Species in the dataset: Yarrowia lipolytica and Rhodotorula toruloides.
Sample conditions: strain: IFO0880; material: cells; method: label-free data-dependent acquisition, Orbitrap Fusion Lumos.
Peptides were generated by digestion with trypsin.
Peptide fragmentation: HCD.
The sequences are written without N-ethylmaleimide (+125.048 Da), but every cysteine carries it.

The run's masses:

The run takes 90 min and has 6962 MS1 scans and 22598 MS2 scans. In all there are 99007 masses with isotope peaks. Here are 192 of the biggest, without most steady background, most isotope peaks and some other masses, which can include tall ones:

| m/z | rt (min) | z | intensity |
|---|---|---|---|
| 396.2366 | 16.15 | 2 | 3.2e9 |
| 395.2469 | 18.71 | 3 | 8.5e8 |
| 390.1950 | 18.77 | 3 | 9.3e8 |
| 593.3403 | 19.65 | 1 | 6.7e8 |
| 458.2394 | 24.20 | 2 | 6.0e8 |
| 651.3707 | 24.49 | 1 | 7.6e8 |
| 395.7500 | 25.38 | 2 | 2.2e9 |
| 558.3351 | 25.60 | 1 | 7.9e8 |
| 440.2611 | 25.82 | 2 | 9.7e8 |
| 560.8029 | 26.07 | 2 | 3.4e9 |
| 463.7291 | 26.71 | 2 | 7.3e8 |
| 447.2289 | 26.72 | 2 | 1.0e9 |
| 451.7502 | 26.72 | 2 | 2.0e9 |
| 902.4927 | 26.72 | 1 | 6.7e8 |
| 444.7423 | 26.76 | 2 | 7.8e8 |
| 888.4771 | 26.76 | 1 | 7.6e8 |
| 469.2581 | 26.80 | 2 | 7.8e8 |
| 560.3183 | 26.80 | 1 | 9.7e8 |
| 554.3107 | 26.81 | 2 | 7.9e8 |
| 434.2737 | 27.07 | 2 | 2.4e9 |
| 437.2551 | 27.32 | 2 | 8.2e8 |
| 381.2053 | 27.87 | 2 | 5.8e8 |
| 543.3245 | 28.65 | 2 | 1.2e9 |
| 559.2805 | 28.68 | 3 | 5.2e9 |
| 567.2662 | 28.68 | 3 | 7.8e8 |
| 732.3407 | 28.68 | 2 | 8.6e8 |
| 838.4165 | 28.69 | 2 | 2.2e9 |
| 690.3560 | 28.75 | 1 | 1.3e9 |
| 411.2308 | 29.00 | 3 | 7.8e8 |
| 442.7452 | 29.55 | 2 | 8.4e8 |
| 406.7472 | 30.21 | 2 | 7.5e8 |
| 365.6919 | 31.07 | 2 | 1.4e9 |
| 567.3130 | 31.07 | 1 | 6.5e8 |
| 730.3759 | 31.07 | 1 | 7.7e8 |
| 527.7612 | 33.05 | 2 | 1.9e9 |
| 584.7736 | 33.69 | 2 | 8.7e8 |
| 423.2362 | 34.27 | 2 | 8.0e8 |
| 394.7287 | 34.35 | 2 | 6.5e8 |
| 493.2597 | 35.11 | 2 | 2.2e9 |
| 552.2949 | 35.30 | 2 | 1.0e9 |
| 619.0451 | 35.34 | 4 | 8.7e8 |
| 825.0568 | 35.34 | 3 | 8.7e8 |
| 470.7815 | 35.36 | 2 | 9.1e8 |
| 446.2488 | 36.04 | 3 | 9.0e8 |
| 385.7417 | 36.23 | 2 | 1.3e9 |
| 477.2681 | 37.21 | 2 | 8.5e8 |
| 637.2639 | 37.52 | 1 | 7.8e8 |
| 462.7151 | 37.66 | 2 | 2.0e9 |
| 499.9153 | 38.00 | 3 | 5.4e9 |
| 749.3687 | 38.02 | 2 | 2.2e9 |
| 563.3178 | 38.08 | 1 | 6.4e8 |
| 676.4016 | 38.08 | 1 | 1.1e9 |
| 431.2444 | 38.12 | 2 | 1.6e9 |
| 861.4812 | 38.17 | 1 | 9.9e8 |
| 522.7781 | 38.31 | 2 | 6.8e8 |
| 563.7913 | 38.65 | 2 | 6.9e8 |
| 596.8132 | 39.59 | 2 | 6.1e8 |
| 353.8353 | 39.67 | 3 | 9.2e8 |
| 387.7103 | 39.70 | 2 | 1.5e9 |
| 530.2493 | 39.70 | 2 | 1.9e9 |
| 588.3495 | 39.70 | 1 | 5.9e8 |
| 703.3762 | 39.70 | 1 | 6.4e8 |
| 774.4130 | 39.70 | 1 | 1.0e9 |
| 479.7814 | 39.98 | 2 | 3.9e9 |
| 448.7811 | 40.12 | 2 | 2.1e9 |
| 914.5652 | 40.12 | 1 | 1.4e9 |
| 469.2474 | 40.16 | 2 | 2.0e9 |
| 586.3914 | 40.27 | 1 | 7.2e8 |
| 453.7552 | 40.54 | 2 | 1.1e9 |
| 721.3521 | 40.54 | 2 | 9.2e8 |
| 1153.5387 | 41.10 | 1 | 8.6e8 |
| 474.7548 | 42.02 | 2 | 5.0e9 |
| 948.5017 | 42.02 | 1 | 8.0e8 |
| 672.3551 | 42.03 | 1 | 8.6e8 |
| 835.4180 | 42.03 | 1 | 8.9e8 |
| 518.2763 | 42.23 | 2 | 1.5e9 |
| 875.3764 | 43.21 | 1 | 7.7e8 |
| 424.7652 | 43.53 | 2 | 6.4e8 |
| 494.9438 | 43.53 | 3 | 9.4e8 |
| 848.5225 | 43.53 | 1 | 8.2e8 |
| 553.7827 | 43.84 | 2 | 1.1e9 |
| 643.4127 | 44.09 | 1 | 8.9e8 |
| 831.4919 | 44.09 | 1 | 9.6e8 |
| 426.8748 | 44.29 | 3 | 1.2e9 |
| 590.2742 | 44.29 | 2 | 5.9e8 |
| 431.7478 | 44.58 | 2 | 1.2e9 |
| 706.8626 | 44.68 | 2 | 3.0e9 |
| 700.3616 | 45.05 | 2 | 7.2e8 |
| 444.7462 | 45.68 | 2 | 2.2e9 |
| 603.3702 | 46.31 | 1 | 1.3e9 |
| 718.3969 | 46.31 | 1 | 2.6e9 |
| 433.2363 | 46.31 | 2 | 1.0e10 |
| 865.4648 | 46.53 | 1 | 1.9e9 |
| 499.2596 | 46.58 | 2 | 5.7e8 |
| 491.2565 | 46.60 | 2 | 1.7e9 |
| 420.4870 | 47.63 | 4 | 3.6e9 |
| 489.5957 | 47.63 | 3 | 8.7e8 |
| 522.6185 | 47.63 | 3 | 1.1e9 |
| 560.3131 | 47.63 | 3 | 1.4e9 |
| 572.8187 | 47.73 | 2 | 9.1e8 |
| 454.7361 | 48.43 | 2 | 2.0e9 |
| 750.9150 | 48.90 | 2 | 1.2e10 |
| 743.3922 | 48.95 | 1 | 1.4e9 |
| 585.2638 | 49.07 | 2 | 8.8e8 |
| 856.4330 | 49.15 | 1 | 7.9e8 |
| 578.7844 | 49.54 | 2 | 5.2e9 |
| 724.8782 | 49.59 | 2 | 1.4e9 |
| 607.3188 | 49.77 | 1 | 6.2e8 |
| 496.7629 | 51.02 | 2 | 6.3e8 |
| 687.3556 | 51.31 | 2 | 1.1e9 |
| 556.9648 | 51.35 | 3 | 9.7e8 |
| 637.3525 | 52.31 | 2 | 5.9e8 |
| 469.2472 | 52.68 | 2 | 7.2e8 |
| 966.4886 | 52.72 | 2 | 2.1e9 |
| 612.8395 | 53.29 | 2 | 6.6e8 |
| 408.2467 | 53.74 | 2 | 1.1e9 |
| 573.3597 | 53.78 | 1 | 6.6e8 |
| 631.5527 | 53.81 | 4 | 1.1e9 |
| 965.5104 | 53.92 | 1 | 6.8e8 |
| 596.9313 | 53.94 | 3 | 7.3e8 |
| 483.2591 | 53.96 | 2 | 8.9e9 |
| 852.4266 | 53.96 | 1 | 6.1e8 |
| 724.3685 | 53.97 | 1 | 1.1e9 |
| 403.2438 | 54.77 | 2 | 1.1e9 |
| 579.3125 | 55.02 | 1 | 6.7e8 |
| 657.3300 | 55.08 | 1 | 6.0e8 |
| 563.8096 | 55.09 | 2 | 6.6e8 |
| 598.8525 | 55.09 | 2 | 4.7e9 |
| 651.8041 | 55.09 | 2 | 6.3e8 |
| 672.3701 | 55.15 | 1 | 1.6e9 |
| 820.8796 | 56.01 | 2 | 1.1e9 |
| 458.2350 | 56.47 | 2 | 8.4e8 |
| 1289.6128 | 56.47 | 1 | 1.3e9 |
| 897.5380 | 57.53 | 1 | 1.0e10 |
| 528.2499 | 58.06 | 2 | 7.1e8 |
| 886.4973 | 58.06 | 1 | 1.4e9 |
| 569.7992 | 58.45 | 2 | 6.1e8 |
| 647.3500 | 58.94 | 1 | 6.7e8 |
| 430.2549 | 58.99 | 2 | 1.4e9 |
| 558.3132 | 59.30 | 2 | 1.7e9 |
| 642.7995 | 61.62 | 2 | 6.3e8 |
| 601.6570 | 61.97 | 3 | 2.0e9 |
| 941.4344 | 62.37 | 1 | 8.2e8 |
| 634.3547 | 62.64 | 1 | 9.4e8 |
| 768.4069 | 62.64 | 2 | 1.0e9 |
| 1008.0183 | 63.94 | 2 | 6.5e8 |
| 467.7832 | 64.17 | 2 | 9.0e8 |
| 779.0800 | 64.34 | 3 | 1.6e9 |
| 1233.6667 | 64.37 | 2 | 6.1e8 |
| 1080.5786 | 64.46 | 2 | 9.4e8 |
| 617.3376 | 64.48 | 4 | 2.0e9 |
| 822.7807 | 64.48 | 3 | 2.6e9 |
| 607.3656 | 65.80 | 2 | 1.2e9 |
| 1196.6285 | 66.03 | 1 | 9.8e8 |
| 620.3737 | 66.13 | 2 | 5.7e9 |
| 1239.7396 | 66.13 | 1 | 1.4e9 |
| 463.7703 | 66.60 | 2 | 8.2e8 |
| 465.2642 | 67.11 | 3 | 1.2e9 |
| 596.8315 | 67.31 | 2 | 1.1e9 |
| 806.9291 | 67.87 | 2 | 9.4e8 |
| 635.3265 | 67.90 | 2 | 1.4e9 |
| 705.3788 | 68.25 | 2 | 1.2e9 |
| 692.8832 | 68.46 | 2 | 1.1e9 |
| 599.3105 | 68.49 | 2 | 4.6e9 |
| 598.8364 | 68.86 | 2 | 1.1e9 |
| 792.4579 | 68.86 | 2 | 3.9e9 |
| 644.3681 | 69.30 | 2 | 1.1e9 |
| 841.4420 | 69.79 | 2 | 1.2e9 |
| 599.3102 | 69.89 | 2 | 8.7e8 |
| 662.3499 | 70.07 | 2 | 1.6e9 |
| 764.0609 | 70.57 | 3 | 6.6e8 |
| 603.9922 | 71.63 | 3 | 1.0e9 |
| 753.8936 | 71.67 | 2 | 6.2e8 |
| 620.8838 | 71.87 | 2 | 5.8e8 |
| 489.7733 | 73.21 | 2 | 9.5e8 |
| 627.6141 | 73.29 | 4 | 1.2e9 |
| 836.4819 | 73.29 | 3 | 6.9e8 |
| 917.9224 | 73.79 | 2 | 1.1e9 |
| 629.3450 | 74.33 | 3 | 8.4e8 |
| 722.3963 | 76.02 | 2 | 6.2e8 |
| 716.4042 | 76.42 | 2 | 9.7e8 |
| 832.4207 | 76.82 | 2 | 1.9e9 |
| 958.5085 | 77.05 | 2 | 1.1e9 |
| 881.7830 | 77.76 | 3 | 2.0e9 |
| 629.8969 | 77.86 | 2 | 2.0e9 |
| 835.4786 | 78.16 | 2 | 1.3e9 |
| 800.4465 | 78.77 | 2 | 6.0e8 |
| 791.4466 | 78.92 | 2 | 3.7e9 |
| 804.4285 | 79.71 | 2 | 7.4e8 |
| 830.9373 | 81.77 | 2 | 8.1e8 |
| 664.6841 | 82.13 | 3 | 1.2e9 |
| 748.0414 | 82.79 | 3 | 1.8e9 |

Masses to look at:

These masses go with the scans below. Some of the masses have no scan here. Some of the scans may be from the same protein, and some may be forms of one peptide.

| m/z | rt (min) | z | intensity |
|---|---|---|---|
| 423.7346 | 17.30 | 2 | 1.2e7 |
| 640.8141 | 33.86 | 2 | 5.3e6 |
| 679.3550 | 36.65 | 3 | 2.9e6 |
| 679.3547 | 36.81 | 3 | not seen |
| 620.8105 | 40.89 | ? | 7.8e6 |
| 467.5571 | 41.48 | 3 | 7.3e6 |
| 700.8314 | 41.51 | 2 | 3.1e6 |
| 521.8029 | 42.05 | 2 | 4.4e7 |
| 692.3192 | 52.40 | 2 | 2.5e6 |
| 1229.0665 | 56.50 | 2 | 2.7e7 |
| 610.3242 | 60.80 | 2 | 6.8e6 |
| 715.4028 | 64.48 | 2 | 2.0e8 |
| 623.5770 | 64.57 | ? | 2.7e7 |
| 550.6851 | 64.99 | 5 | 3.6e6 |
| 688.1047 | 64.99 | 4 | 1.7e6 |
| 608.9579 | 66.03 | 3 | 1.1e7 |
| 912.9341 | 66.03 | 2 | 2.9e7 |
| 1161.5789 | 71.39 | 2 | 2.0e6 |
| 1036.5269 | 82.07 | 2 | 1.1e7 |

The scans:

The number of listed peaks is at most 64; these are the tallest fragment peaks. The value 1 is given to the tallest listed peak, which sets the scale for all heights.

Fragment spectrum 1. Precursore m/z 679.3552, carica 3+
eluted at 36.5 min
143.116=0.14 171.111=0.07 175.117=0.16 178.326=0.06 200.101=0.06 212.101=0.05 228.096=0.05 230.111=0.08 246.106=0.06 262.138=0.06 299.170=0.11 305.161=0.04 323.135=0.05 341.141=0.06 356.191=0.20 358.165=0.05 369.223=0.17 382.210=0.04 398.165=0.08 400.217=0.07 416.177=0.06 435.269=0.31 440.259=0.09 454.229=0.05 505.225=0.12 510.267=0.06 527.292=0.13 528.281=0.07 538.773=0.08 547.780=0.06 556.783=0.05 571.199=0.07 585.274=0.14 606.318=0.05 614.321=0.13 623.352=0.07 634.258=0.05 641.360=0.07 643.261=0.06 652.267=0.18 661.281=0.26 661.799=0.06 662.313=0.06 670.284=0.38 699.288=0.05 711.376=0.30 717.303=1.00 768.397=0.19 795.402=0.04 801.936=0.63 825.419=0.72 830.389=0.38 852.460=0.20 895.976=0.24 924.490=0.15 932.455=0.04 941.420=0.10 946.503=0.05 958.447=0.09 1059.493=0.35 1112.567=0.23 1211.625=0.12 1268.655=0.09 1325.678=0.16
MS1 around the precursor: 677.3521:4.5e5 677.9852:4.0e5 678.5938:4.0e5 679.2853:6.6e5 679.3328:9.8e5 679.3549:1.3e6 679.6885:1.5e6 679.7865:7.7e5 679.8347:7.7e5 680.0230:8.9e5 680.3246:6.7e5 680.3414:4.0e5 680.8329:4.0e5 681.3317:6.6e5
Ion assignments: 175.12 [y1] | 212.10 [int. GGP] | 228.10 [b3-H2O] | 246.11 [b3] | 356.19 [y7++] | 369.22 [y3] | 416.18 [b5-H2O] | 440.26 [y4] | 454.23 [y10-NH3++] | 510.27 [y5-NH3] | 527.29 [y5] | 547.78 [b11-H2O++] | 556.78 [b11++] | 606.32 [b12++] | 614.32 [y6] | 711.38 [y7] | 768.40 [y8] | 801.94 [y16++] | 825.42 [y9] | 852.46 [y17++] | 895.98 [y18++] | 924.49 [y10] | 946.50 [y19++] | 1112.57 [b11] | 1211.63 [b12] | 1268.66 [b13] | 1325.68 [b14]
Leading candidate: SGTSTPRPLSQVGGPSSAPPR (prob. 99%)
Source protein: Uncharacterized protein (FGENESH: predicted gene_1.444, A0A0K3C6W4)

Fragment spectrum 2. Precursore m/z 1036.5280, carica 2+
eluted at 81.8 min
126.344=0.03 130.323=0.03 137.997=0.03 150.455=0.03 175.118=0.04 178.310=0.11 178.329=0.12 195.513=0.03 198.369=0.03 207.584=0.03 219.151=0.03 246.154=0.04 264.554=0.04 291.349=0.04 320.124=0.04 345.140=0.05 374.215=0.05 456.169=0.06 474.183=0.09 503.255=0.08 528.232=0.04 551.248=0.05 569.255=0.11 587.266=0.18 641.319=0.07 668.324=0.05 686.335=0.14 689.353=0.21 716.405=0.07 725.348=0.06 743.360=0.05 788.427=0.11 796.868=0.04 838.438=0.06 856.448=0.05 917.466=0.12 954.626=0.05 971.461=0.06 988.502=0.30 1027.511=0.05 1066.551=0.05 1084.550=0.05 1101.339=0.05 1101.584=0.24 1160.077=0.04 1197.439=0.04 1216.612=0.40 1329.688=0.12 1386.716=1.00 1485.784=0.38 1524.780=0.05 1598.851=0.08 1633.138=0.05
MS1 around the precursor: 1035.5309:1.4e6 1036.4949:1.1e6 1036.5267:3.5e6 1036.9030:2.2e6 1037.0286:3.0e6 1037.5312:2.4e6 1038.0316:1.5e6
Ion assignments: 175.12 [y1] | 246.15 [y2] | 345.14 [b4] | 374.22 [y3] | 456.17 [b5-H2O] | 474.18 [b5] | 503.26 [y4] | 569.26 [b6-H2O] | 587.27 [b6] | 668.32 [b7-H2O] | 686.34 [b7] | 689.35 [y6] | 725.35 [b8-H2O] | 743.36 [b8] | 788.43 [y7] | 838.44 [b9-H2O] | 856.45 [b9] | 917.47 [y8] | 971.46 [b10] | 988.50 [y9] | 1027.51 [precursor-H2O++] | 1066.55 [b11-H2O] | 1084.55 [b11] | 1101.58 [y10] | 1216.61 [y11] | 1329.69 [y12] | 1386.72 [y13] | 1485.78 [y14] | 1598.85 [y15]
Leading candidate: AGTDELVGLDIAEVSVEQAR (prob. 99%)
Source protein: mRNA cap guanine-N(7) methyltransferase (RHTO0S_07e02322g, A0A061AY99)

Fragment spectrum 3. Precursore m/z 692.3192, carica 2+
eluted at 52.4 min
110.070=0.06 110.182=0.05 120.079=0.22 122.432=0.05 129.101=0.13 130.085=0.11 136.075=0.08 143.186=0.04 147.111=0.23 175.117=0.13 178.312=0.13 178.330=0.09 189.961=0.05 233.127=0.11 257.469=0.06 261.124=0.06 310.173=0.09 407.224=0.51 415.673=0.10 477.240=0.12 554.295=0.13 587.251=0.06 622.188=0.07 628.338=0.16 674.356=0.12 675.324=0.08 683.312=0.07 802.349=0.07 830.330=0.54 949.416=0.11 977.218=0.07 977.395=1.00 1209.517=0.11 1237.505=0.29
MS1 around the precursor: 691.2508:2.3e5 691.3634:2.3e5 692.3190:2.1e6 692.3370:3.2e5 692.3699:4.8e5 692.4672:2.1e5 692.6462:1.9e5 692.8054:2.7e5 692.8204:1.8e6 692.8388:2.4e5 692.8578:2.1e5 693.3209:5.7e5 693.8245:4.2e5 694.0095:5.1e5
Ion assignments: 120.08 [Imm-F] | 129.10 [y1-H2O] | 130.09 [y1-NH3] | 136.08 [Imm-Y] | 147.11 [y1] | 310.17 [y2] | 407.22 [y3] | 415.67 [b7++] | 477.24 [y7++] | 554.30 [y4] | 587.25 [b5] | 683.31 [precursor-H2O++] | 830.33 [b7] | 977.40 [b8] | 1209.52 [a10] | 1237.51 [b10]
Leading candidate: (pyro)-QGFDRNEFPYK (prob. 99%)
Source protein: BY PROTMAP: gi|472584091|gb|EMS21697.1| amino acid transmembrane transporter [Rhodosporidium toruloides NP11] gi|647394586|emb|CDR35817.1| RHTO0S01e07734g1_1 [Rhodosporidium toruloides] (FGENESH: predicted gene_10.19, A0A0K3CQ72)

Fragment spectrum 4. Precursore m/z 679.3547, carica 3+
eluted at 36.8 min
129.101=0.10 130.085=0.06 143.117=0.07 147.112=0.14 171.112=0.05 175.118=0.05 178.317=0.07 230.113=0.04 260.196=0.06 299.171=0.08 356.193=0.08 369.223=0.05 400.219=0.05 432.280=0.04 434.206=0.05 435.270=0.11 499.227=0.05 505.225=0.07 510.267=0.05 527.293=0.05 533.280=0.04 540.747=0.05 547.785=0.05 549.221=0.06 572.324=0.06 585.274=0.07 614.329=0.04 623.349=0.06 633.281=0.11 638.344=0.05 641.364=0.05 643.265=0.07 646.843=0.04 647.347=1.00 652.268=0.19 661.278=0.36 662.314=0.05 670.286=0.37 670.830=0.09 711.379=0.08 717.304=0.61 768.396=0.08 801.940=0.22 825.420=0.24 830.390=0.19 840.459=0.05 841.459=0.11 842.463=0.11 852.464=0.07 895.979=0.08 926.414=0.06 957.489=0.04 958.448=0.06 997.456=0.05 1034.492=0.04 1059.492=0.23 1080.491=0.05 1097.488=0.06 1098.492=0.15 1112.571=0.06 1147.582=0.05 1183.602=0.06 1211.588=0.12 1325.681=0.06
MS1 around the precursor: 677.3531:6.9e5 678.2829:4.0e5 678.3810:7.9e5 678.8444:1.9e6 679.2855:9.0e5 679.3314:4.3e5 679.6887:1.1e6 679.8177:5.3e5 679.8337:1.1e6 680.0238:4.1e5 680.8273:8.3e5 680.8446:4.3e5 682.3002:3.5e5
The same precursor as scan 1 and at about the same time. The peaks in common include that scan's y6, y7, y7++, y8, y9, y16++, y17++ and y18++.
Ion assignments: 175.12 [y1] | 356.19 [y7++] | 369.22 [y3] | 510.27 [y5-NH3] | 527.29 [y5] | 547.79 [b11-H2O++] | 614.33 [y6] | 711.38 [y7] | 768.40 [y8] | 801.94 [y16++] | 825.42 [y9] | 852.46 [y17++] | 895.98 [y18++] | 1112.57 [b11] | 1325.68 [b14]
Leading candidate: SGTSTPRPLSQVGGPSSAPPR (prob. 99%)
Source protein: Uncharacterized protein (FGENESH: predicted gene_1.444, A0A0K3C6W4)

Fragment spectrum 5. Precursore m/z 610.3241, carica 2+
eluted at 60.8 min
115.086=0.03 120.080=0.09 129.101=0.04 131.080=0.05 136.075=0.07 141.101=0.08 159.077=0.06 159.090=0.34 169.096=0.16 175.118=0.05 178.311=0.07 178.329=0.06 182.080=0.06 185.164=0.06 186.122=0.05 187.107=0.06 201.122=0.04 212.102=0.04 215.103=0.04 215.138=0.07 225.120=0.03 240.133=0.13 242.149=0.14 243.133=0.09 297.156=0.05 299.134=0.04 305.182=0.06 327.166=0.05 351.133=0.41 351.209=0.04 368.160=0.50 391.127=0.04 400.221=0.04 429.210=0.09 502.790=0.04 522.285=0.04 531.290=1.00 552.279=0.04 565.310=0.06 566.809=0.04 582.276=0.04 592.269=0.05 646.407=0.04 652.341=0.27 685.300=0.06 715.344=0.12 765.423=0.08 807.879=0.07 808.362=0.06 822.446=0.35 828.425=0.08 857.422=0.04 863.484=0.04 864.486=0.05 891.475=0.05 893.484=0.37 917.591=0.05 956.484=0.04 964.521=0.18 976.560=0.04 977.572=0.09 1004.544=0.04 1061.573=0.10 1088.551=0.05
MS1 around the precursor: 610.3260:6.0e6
Ion assignments: 120.08 [Imm-F] | 131.08 [a2] | 141.10 [int. AP-CO] | 159.08 [b2] | 169.10 [int. AP] | 175.12 [y1] | 187.11 [int. SV] | 201.12 [int. LS] | 240.13 [int. APA] | 242.15 [int. AGL] | 297.16 [int. PAAG] | 327.17 [b4] | 522.29 [y11-H2O++] | 531.29 [y11++] | 565.31 [y5] | 566.81 [y12++] | 652.34 [y6] | 765.42 [y7] | 822.45 [y8] | 893.48 [y9] | 964.52 [y10] | 1061.57 [y11]
Leading candidate: SAPAAGLSSVFGR (prob. 99%)
Source protein: RHTO0S04e03378g1_1 (RHTO0S_04e03378g, A0A061ANY5)

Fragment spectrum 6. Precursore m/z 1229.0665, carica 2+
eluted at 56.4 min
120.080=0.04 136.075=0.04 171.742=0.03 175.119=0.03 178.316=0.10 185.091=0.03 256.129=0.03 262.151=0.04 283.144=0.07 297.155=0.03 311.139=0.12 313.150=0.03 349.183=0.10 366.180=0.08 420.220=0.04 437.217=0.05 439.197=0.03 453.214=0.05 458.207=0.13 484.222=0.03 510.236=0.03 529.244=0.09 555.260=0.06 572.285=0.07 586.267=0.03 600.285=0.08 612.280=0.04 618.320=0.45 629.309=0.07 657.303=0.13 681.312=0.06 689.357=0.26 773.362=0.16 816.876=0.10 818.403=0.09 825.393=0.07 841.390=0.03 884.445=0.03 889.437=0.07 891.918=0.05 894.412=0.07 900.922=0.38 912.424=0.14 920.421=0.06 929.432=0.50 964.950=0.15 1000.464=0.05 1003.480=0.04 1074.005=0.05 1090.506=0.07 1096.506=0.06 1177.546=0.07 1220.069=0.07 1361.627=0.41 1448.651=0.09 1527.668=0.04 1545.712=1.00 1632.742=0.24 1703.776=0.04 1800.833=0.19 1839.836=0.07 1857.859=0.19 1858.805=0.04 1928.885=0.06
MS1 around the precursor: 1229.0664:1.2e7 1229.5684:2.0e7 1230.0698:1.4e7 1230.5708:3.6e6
Ion assignments: 120.08 [Imm-F] | 136.08 [Imm-Y] | 175.12 [y1] | 185.09 [int. SP] | 256.13 [int. PAS] | 262.15 [y2] | 283.14 [a2] | 297.16 [int. AAGP] | 311.14 [b2] | 313.15 [int. GPAS] | 349.18 [y3] | 366.18 [int. FFA] | 420.22 [y4] | 437.22 [int. FFAA] | 458.21 [b3] | 529.24 [b4] | 572.29 [a5] | 600.29 [b5] | 618.32 [y6] | 629.31 [a6] | 657.30 [b6] | 681.31 [y14++] | 689.36 [y7] | 773.36 [y16++] | 816.88 [y17++] | 818.40 [y8] | 825.39 [b8] | 889.44 [y9] | 891.92 [y19-H2O++] | 894.41 [b9-H2O] | 900.92 [y19++] | 912.42 [b9] | 920.42 [y20-H2O++] | 929.43 [y20++] | 964.95 [y21++] | 1000.46 [y22++] | 1003.48 [y10] | 1074.01 [y23++] | 1090.51 [y11] | 1096.51 [b11] | 1177.55 [y12] | 1220.07 [precursor-H2O++] | 1361.63 [y14] | 1448.65 [y15] | 1545.71 [y16] | 1632.74 [y17] | 1703.78 [y18] | 1800.83 [y19] | 1857.86 [y20] | 1928.89 [y21]
Leading candidate: YFFAAGPASPSPSSSNAEAPTASSR (prob. 99%)
Source protein: Pre-rRNA-processing protein IPI3 (AAT19DRAFT_10718, A0A2S9ZZI1)

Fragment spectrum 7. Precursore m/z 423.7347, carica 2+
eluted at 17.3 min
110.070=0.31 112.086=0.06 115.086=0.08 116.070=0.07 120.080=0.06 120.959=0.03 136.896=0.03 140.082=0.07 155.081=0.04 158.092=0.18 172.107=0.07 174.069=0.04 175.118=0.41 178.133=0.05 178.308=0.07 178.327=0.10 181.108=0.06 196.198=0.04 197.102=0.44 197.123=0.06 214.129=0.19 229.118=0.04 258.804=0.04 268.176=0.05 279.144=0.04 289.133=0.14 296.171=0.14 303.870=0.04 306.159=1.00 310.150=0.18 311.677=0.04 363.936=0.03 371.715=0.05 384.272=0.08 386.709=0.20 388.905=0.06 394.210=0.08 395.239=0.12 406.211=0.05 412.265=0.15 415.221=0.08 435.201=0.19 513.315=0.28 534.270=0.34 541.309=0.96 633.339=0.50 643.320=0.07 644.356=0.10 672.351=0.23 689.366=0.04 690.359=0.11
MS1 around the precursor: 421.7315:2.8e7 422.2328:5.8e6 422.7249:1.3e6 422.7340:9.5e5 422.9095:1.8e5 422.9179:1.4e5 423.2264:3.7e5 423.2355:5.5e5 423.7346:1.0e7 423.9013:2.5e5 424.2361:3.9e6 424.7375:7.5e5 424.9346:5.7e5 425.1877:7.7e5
Ion assignments: 112.09 [Imm-R-NH3] | 158.09 [y1-NH3] | 175.12 [y1] | 197.10 [b2-NH3] | 214.13 [b2] | 229.12 [int. VE] | 289.13 [y2-NH3] | 296.17 [b3-NH3] | 306.16 [y2] | 384.27 [a4] | 386.71 [y6-NH3++] | 395.24 [b4-NH3] | 412.27 [b4] | 415.22 [precursor-NH3++] | 435.20 [y3] | 513.32 [a5] | 534.27 [y4] | 541.31 [b5] | 633.34 [y5] | 644.36 [a6] | 672.35 [b6]
Leading candidate: GRVVEMR (prob. 90%)
Source protein: Pre-rRNA-processing protein IPI3 (AAT19DRAFT_10718, A0A2S9ZZI1)

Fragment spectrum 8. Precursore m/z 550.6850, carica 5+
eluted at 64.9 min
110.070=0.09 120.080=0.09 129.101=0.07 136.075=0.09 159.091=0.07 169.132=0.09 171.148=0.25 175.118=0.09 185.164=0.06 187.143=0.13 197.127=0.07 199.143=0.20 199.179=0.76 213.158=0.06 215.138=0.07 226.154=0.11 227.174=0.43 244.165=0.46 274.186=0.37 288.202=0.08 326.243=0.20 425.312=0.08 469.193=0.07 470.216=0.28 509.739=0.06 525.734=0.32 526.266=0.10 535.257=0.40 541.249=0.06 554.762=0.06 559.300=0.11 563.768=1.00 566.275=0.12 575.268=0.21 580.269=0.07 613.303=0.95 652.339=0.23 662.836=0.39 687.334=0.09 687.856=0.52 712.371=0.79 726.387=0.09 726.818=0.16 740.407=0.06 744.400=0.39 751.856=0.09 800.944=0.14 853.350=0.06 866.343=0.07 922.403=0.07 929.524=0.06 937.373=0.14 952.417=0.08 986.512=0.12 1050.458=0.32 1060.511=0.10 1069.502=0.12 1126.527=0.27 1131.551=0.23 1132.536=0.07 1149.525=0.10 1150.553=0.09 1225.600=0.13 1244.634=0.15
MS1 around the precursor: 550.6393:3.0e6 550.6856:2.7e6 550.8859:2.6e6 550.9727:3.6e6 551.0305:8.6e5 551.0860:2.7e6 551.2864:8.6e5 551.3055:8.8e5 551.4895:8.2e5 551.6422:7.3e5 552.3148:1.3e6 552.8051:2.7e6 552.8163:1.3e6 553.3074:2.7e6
Ion assignments: 110.07 [Imm-H] | 129.10 [y1-H2O] | 159.09 [Imm-W] | 226.15 [y2-H2O] | 244.17 [y2] | 326.24 [int. VLI] | 525.73 [b11++] | 559.30 [y11++] | 575.27 [b12++] | 652.34 [y12++] | 687.86 [y13++] | 744.40 [y14++] | 800.94 [y15++] | 922.40 [b10] | 929.52 [y9] | 1050.46 [b11] | 1149.53 [b12]
Leading candidate: IAENHGADGGQVLIAWGMHGGHAIIPK (prob. 90%)
Source protein: Xylose reductase (FGENESH: predicted gene_11.74, A0A0K3CLY8)

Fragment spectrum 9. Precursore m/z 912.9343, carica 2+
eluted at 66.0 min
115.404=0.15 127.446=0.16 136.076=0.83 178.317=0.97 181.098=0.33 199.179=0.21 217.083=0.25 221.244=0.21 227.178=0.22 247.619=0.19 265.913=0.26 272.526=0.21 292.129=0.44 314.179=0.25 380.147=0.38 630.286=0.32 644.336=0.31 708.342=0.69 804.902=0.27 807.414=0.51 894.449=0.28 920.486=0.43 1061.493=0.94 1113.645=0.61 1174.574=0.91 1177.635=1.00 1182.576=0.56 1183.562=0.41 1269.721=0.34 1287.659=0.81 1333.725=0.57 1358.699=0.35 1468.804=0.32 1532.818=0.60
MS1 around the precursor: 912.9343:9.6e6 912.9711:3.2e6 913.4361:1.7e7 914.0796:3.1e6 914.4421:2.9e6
Ion assignments: 136.08 [Imm-Y] | 217.08 [b2] | 380.15 [b3] | 644.34 [y10++] | 804.90 [y13++] | 1061.49 [y8] | 1174.57 [y9] | 1287.66 [y10] | 1358.70 [y11]
Leading candidate: SEYSALLDEYEHQIK (prob. 90%)
Source protein: Proteophosphoglycan 5 (AAT19DRAFT_15364, A0A2T0A719)
Another precursor seems to contribute: YQAQGVSAVLVGESLM(ox)R, charge 2, m/z 912.47; its peaks: 292.13 [b2] | 708.34 [y6] | 920.49 [y8] | 1177.64 [y11] | 1333.73 [y13] | 1532.82 [y15]

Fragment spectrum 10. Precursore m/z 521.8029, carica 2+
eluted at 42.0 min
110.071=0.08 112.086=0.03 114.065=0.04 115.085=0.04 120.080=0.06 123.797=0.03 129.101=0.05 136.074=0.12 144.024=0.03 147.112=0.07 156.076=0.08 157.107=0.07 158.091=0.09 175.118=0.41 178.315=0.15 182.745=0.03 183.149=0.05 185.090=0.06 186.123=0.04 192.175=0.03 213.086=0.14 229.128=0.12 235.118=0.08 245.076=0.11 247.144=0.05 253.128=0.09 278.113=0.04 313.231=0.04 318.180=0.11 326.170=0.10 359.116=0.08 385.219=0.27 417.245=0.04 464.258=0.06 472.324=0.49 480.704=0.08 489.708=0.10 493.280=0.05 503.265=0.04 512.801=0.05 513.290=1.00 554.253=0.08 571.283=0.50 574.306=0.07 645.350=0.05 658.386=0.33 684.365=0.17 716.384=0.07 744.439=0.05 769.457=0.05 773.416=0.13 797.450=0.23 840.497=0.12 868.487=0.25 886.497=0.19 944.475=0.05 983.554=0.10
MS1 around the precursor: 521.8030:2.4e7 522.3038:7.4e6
Ion assignments: 112.09 [Imm-R-NH3] | 157.11 [y1-H2O] | 158.09 [y1-NH3] | 175.12 [y1] | 229.13 [y2-NH3] | 385.22 [b3] | 472.32 [y4] | 512.80 [precursor-H2O++] | 513.29 [precursor-NH3++] | 554.25 [b5-NH3] | 571.28 [b5] | 658.39 [y6] | 684.37 [b6] | 769.46 [a7] | 773.42 [y7] | 797.45 [b7] | 840.50 [a8] | 868.49 [b8] | 886.50 [y8]
Leading candidate: RLDADLIAR (prob. 99%)
Source protein: U2 small nuclear ribonucleoprotein A' (FGENESH: predicted gene_1.116, A0A0K3C715)

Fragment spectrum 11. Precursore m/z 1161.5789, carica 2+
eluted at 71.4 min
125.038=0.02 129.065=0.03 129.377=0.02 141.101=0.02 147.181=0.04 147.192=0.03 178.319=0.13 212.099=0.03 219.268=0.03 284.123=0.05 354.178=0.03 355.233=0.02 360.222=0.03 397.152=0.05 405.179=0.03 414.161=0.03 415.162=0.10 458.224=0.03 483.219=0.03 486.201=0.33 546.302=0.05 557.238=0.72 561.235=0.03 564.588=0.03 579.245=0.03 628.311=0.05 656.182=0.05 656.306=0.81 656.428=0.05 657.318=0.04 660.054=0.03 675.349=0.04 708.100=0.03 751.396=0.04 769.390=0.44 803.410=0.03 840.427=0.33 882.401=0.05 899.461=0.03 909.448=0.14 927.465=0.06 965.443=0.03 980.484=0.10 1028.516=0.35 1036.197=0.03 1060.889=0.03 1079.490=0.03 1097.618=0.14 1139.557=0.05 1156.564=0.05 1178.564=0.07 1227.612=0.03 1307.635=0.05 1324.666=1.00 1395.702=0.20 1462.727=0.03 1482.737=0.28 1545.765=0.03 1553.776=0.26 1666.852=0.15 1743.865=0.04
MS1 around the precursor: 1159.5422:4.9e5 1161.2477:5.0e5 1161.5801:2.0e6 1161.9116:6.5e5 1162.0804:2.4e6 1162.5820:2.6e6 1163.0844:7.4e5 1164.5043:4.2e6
Ion assignments: no assignments
Leading candidate: unknown

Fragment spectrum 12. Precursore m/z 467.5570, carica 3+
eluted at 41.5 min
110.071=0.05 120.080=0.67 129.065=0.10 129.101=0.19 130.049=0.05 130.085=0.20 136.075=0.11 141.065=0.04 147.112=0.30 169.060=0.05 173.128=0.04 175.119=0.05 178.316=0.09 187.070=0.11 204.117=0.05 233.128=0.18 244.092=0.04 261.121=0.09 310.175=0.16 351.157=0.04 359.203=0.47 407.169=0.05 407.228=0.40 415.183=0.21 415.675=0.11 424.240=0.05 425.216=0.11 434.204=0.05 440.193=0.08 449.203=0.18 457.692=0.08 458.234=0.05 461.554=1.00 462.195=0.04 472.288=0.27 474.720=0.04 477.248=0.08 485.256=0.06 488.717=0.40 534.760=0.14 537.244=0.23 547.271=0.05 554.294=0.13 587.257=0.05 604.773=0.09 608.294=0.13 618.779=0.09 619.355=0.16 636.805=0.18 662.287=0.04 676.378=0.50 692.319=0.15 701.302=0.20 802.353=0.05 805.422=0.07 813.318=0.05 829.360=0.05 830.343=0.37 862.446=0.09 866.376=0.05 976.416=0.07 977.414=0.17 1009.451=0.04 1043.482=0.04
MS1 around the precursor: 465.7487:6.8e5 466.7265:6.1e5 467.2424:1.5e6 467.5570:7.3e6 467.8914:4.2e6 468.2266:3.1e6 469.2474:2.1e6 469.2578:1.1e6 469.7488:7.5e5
Relative to scan 3, this peptide measures about 17.03 Da heavier. Recurring here: that scan's y1, y2, y3, y4 and y7++.
Ion assignments: 120.08 [Imm-F] | 129.10 [y1-H2O] | 130.09 [y1-NH3] | 136.08 [Imm-Y] | 147.11 [y1] | 169.06 [b2-NH3] | 204.12 [y3++] | 233.13 [int. PY-CO] | 244.09 [int. NE] | 261.12 [int. PY] | 310.18 [y2] | 351.16 [b6-NH3++] | 407.23 [y3] | 415.18 [b7-H2O++] | 415.68 [b7-NH3++] | 461.55 [precursor-H2O+++] | 477.25 [y7++] | 488.72 [b8-H2O++] | 534.76 [y8++] | 537.24 [b9-H2O++] | 554.29 [y4] | 587.26 [b5-NH3] | 608.29 [y9++] | 618.78 [b10-H2O++] | 636.81 [y10++] | 701.30 [b6-NH3] | 829.36 [b7-H2O] | 830.34 [b7-NH3] | 976.42 [b8-H2O] | 977.41 [b8-NH3]
Leading candidate: QGFDRNEFPYK (prob. 99%)
Source protein: BY PROTMAP: gi|472584091|gb|EMS21697.1| amino acid transmembrane transporter [Rhodosporidium toruloides NP11] gi|647394586|emb|CDR35817.1| RHTO0S01e07734g1_1 [Rhodosporidium toruloides] (FGENESH: predicted gene_10.19, A0A0K3CQ72)

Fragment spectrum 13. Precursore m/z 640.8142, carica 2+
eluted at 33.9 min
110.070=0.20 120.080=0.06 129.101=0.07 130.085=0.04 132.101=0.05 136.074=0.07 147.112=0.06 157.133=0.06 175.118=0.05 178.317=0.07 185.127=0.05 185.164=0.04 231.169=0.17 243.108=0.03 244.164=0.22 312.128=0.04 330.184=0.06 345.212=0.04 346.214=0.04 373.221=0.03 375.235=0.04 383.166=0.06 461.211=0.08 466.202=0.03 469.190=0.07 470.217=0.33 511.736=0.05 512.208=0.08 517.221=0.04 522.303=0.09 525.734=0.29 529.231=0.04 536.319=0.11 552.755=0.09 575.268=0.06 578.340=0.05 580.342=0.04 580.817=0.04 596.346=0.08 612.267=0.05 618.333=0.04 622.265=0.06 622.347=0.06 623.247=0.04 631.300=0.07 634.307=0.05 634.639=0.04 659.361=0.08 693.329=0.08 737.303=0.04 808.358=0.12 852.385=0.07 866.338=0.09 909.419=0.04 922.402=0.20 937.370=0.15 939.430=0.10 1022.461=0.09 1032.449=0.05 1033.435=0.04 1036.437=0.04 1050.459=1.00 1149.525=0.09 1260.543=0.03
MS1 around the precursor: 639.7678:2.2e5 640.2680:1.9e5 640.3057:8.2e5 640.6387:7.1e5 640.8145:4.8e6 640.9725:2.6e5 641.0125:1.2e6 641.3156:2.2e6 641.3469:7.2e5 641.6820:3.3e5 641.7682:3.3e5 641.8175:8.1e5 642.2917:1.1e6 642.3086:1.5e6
Compared with scan 8, the neutral mass is about 1468.77 Da lighter. Shared peaks include scan 8's b10, b11, b11++, b12 and b12++.
Ion assignments: 110.07 [Imm-H] | 132.10 [y1] | 157.13 [a2] | 185.13 [b2] | 231.17 [y2] | 243.11 [int. GGQ] | 517.22 [b11-NH3++] | 525.73 [b11++] | 575.27 [b12++] | 693.33 [b7] | 808.36 [b8] | 922.40 [b10] | 1022.46 [a11] | 1032.45 [b11-H2O] | 1033.44 [b11-NH3] | 1050.46 [b11] | 1149.53 [b12]
Leading candidate: IAENHGADGGQVL (prob. 99%)
Source protein: Xylose reductase (FGENESH: predicted gene_11.74, A0A0K3CLY8)

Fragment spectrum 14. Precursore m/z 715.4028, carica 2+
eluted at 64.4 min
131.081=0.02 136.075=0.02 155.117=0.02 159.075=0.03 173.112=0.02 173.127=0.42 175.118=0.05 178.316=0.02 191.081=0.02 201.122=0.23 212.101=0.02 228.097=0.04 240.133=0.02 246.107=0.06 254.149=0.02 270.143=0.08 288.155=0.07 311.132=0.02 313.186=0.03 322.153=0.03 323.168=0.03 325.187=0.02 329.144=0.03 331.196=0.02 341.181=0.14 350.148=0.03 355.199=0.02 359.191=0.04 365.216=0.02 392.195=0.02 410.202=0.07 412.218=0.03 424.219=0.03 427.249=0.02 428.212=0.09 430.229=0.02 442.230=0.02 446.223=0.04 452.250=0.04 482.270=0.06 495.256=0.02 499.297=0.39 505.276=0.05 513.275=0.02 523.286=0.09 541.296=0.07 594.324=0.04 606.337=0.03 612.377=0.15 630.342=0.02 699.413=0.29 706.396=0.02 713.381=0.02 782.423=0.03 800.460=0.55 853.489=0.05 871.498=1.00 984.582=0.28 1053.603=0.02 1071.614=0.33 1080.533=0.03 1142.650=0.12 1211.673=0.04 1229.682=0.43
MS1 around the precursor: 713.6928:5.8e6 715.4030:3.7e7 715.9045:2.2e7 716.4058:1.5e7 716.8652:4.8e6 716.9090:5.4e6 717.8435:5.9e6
Ion assignments: 131.08 [int. SA-CO] | 159.08 [int. SA] | 173.13 [a2] | 175.12 [y1] | 201.12 [b2] | 212.10 [int. PN] | 228.10 [int. SAS-H2O] | 246.11 [int. SAS] | 270.14 [b3-H2O] | 288.16 [b3] | 325.19 [int. LPN] | 331.20 [a4] | 341.18 [b4-H2O] | 359.19 [b4] | 412.22 [int. SLPN] | 427.25 [y8-H2O++] | 428.21 [b5-H2O] | 446.22 [b5] | 482.27 [y4-NH3] | 499.30 [y4] | 541.30 [b6-H2O] | 606.34 [y12-H2O++] | 612.38 [y5] | 630.34 [b7] | 699.41 [y6] | 706.40 [precursor-H2O++] | 713.38 [b8-H2O] | 800.46 [y7] | 853.49 [y8-H2O] | 871.50 [y8] | 984.58 [y9] | 1053.60 [y10-H2O] | 1071.61 [y10] | 1142.65 [y11] | 1211.67 [y12-H2O] | 1229.68 [y12]
Leading candidate: TVSASIATSLPNLR (prob. 99%)
Source protein: U2 small nuclear ribonucleoprotein A' (FGENESH: predicted gene_1.116, A0A0K3C715)

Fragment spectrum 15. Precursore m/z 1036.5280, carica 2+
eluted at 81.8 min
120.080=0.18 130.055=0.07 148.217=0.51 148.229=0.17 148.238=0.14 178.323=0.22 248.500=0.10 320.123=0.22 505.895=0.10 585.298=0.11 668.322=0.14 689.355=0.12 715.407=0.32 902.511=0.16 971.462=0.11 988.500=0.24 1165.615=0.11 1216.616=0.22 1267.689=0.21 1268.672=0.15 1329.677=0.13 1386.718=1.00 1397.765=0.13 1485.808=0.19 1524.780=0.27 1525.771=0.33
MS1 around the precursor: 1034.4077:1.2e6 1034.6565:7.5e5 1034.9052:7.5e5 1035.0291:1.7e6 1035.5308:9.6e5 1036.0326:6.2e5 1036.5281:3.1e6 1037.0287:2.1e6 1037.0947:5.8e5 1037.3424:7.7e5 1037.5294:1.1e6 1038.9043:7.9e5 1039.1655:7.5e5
The same precursor as scan 2 and at about the same time. The peaks in common include that scan's b10, y6, y9, y11, y12, y13 and y14.
Ion assignments: 585.30 [y5-NH3] | 668.32 [b7-H2O] | 689.36 [y6] | 971.46 [b10] | 988.50 [y9] | 1216.62 [y11] | 1329.68 [y12] | 1386.72 [y13] | 1485.81 [y14]
Leading candidate: AGTDELVGLDIAEVSVEQAR (prob. 90%)
Source protein: mRNA cap guanine-N(7) methyltransferase (RHTO0S_07e02322g, A0A061AY99)

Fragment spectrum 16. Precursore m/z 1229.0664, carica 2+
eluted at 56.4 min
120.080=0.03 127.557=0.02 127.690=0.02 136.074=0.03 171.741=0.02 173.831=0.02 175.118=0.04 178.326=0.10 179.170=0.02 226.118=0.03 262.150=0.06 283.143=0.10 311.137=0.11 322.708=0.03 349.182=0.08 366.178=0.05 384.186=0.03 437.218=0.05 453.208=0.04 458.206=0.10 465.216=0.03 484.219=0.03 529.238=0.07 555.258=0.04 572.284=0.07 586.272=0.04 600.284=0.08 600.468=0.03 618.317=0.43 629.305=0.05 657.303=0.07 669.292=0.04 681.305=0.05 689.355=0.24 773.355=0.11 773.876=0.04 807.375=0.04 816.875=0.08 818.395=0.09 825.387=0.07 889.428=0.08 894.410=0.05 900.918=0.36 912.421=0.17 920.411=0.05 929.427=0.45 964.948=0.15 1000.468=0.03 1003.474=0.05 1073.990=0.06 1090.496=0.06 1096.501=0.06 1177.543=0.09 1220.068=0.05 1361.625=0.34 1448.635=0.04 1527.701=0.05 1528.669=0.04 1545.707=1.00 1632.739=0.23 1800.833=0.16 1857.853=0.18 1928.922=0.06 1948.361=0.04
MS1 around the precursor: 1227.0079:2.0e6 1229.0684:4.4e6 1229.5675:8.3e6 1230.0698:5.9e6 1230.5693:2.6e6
The same precursor as scan 6 and at about the same time. The peaks in common include that scan's y17++, y19, y19++, y20, y20++, y21++, y22++ and y23++.
Ion assignments: 120.08 [Imm-F] | 136.07 [Imm-Y] | 175.12 [y1] | 226.12 [int. AGP] | 262.15 [y2] | 283.14 [a2] | 311.14 [b2] | 349.18 [y3] | 366.18 [int. FFA] | 437.22 [int. FFAA] | 458.21 [b3] | 529.24 [b4] | 572.28 [a5] | 600.28 [b5] | 618.32 [y6] | 629.31 [a6] | 657.30 [b6] | 681.31 [y14++] | 689.36 [y7] | 773.36 [y16++] | 807.38 [b8-H2O] | 816.88 [y17++] | 818.40 [y8] | 825.39 [b8] | 889.43 [y9] | 894.41 [b9-H2O] | 900.92 [y19++] | 912.42 [b9] | 920.41 [y20-H2O++] | 929.43 [y20++] | 964.95 [y21++] | 1000.47 [y22++] | 1003.47 [y10] | 1073.99 [y23++] | 1090.50 [y11] | 1096.50 [b11] | 1177.54 [y12] | 1220.07 [precursor-H2O++] | 1361.63 [y14] | 1448.64 [y15] | 1527.70 [y16-H2O] | 1528.67 [y16-NH3] | 1545.71 [y16] | 1632.74 [y17] | 1800.83 [y19] | 1857.85 [y20]
Leading candidate: YFFAAGPASPSPSSSNAEAPTASSR (prob. 99%)
Source protein: Pre-rRNA-processing protein IPI3 (AAT19DRAFT_10718, A0A2S9ZZI1)

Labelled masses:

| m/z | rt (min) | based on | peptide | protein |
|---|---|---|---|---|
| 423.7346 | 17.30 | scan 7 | GRVVEMR | Pre-rRNA-processing protein IPI3 (A0A2S9ZZI1) |
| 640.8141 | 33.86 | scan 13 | IAENHGADGGQVL | Xylose reductase (A0A0K3CLY8) |
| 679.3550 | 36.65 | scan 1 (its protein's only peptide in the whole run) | SGTSTPRPLSQVGGPSSAPPR | Uncharacterized protein (A0A0K3C6W4) (rests on one peptide) |
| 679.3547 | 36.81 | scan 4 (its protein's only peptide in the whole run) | SGTSTPRPLSQVGGPSSAPPR | Uncharacterized protein (A0A0K3C6W4) (rests on one peptide) |
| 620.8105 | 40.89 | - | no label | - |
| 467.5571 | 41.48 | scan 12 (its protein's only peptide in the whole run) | QGFDRNEFPYK | BY PROTMAP: gi|472584091|gb|EMS21697.1| amino acid transmembrane transporter [Rhodosporidium toruloides NP11] gi|647394586|emb|CDR35817.1| RHTO0S01e07734g1_1 [Rhodosporidium toruloides] (A0A0K3CQ72) (rests on one peptide) |
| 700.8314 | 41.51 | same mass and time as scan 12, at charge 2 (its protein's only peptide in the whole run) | QGFDRNEFPYK | BY PROTMAP: gi|472584091|gb|EMS21697.1| amino acid transmembrane transporter [Rhodosporidium toruloides NP11] gi|647394586|emb|CDR35817.1| RHTO0S01e07734g1_1 [Rhodosporidium toruloides] (A0A0K3CQ72) (rests on one peptide) |
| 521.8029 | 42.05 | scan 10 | RLDADLIAR | U2 small nuclear ribonucleoprotein A' (A0A0K3C715) |
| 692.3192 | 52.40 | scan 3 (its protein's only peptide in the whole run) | (pyro)-QGFDRNEFPYK | BY PROTMAP: gi|472584091|gb|EMS21697.1| amino acid transmembrane transporter [Rhodosporidium toruloides NP11] gi|647394586|emb|CDR35817.1| RHTO0S01e07734g1_1 [Rhodosporidium toruloides] (A0A0K3CQ72) (rests on one peptide) |
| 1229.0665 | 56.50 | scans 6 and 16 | YFFAAGPASPSPSSSNAEAPTASSR | Pre-rRNA-processing protein IPI3 (A0A2S9ZZI1) |
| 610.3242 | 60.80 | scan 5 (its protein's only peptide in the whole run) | SAPAAGLSSVFGR | RHTO0S04e03378g1_1 (A0A061ANY5) (rests on one peptide) |
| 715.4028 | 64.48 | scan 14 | TVSASIATSLPNLR | U2 small nuclear ribonucleoprotein A' (A0A0K3C715) |
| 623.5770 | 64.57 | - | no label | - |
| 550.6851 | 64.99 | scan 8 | IAENHGADGGQVLIAWGMHGGHAIIPK | Xylose reductase (A0A0K3CLY8) |
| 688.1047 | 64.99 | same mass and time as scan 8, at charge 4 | IAENHGADGGQVLIAWGMHGGHAIIPK | Xylose reductase (A0A0K3CLY8) |
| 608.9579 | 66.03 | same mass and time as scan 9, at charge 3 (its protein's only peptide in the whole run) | SEYSALLDEYEHQIK | Proteophosphoglycan 5 (A0A2T0A719) (rests on one peptide) |
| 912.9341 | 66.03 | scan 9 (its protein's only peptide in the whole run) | SEYSALLDEYEHQIK | Proteophosphoglycan 5 (A0A2T0A719) (rests on one peptide) |
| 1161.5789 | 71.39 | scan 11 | no label | - |
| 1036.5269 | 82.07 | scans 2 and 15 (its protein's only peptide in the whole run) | AGTDELVGLDIAEVSVEQAR | mRNA cap guanine-N(7) methyltransferase (A0A061AY99) (rests on one peptide) |

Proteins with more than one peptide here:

- Scans 6, 7 and 16: 2 peptides of Pre-rRNA-processing protein IPI3 (AAT19DRAFT_10718, A0A2S9ZZI1). These scans cover residues 300-324 and 475-481 of its 567 residues.
- Scans 8 and 13: 2 peptides of Xylose reductase (FGENESH: predicted gene_11.74, A0A0K3CLY8). These scans cover residues 235-261 of its 326 residues.
- Scans 10 and 14: 2 peptides of U2 small nuclear ribonucleoprotein A' (FGENESH: predicted gene_1.116, A0A0K3C715). These scans cover residues 3-11 and 78-91 of its 275 residues.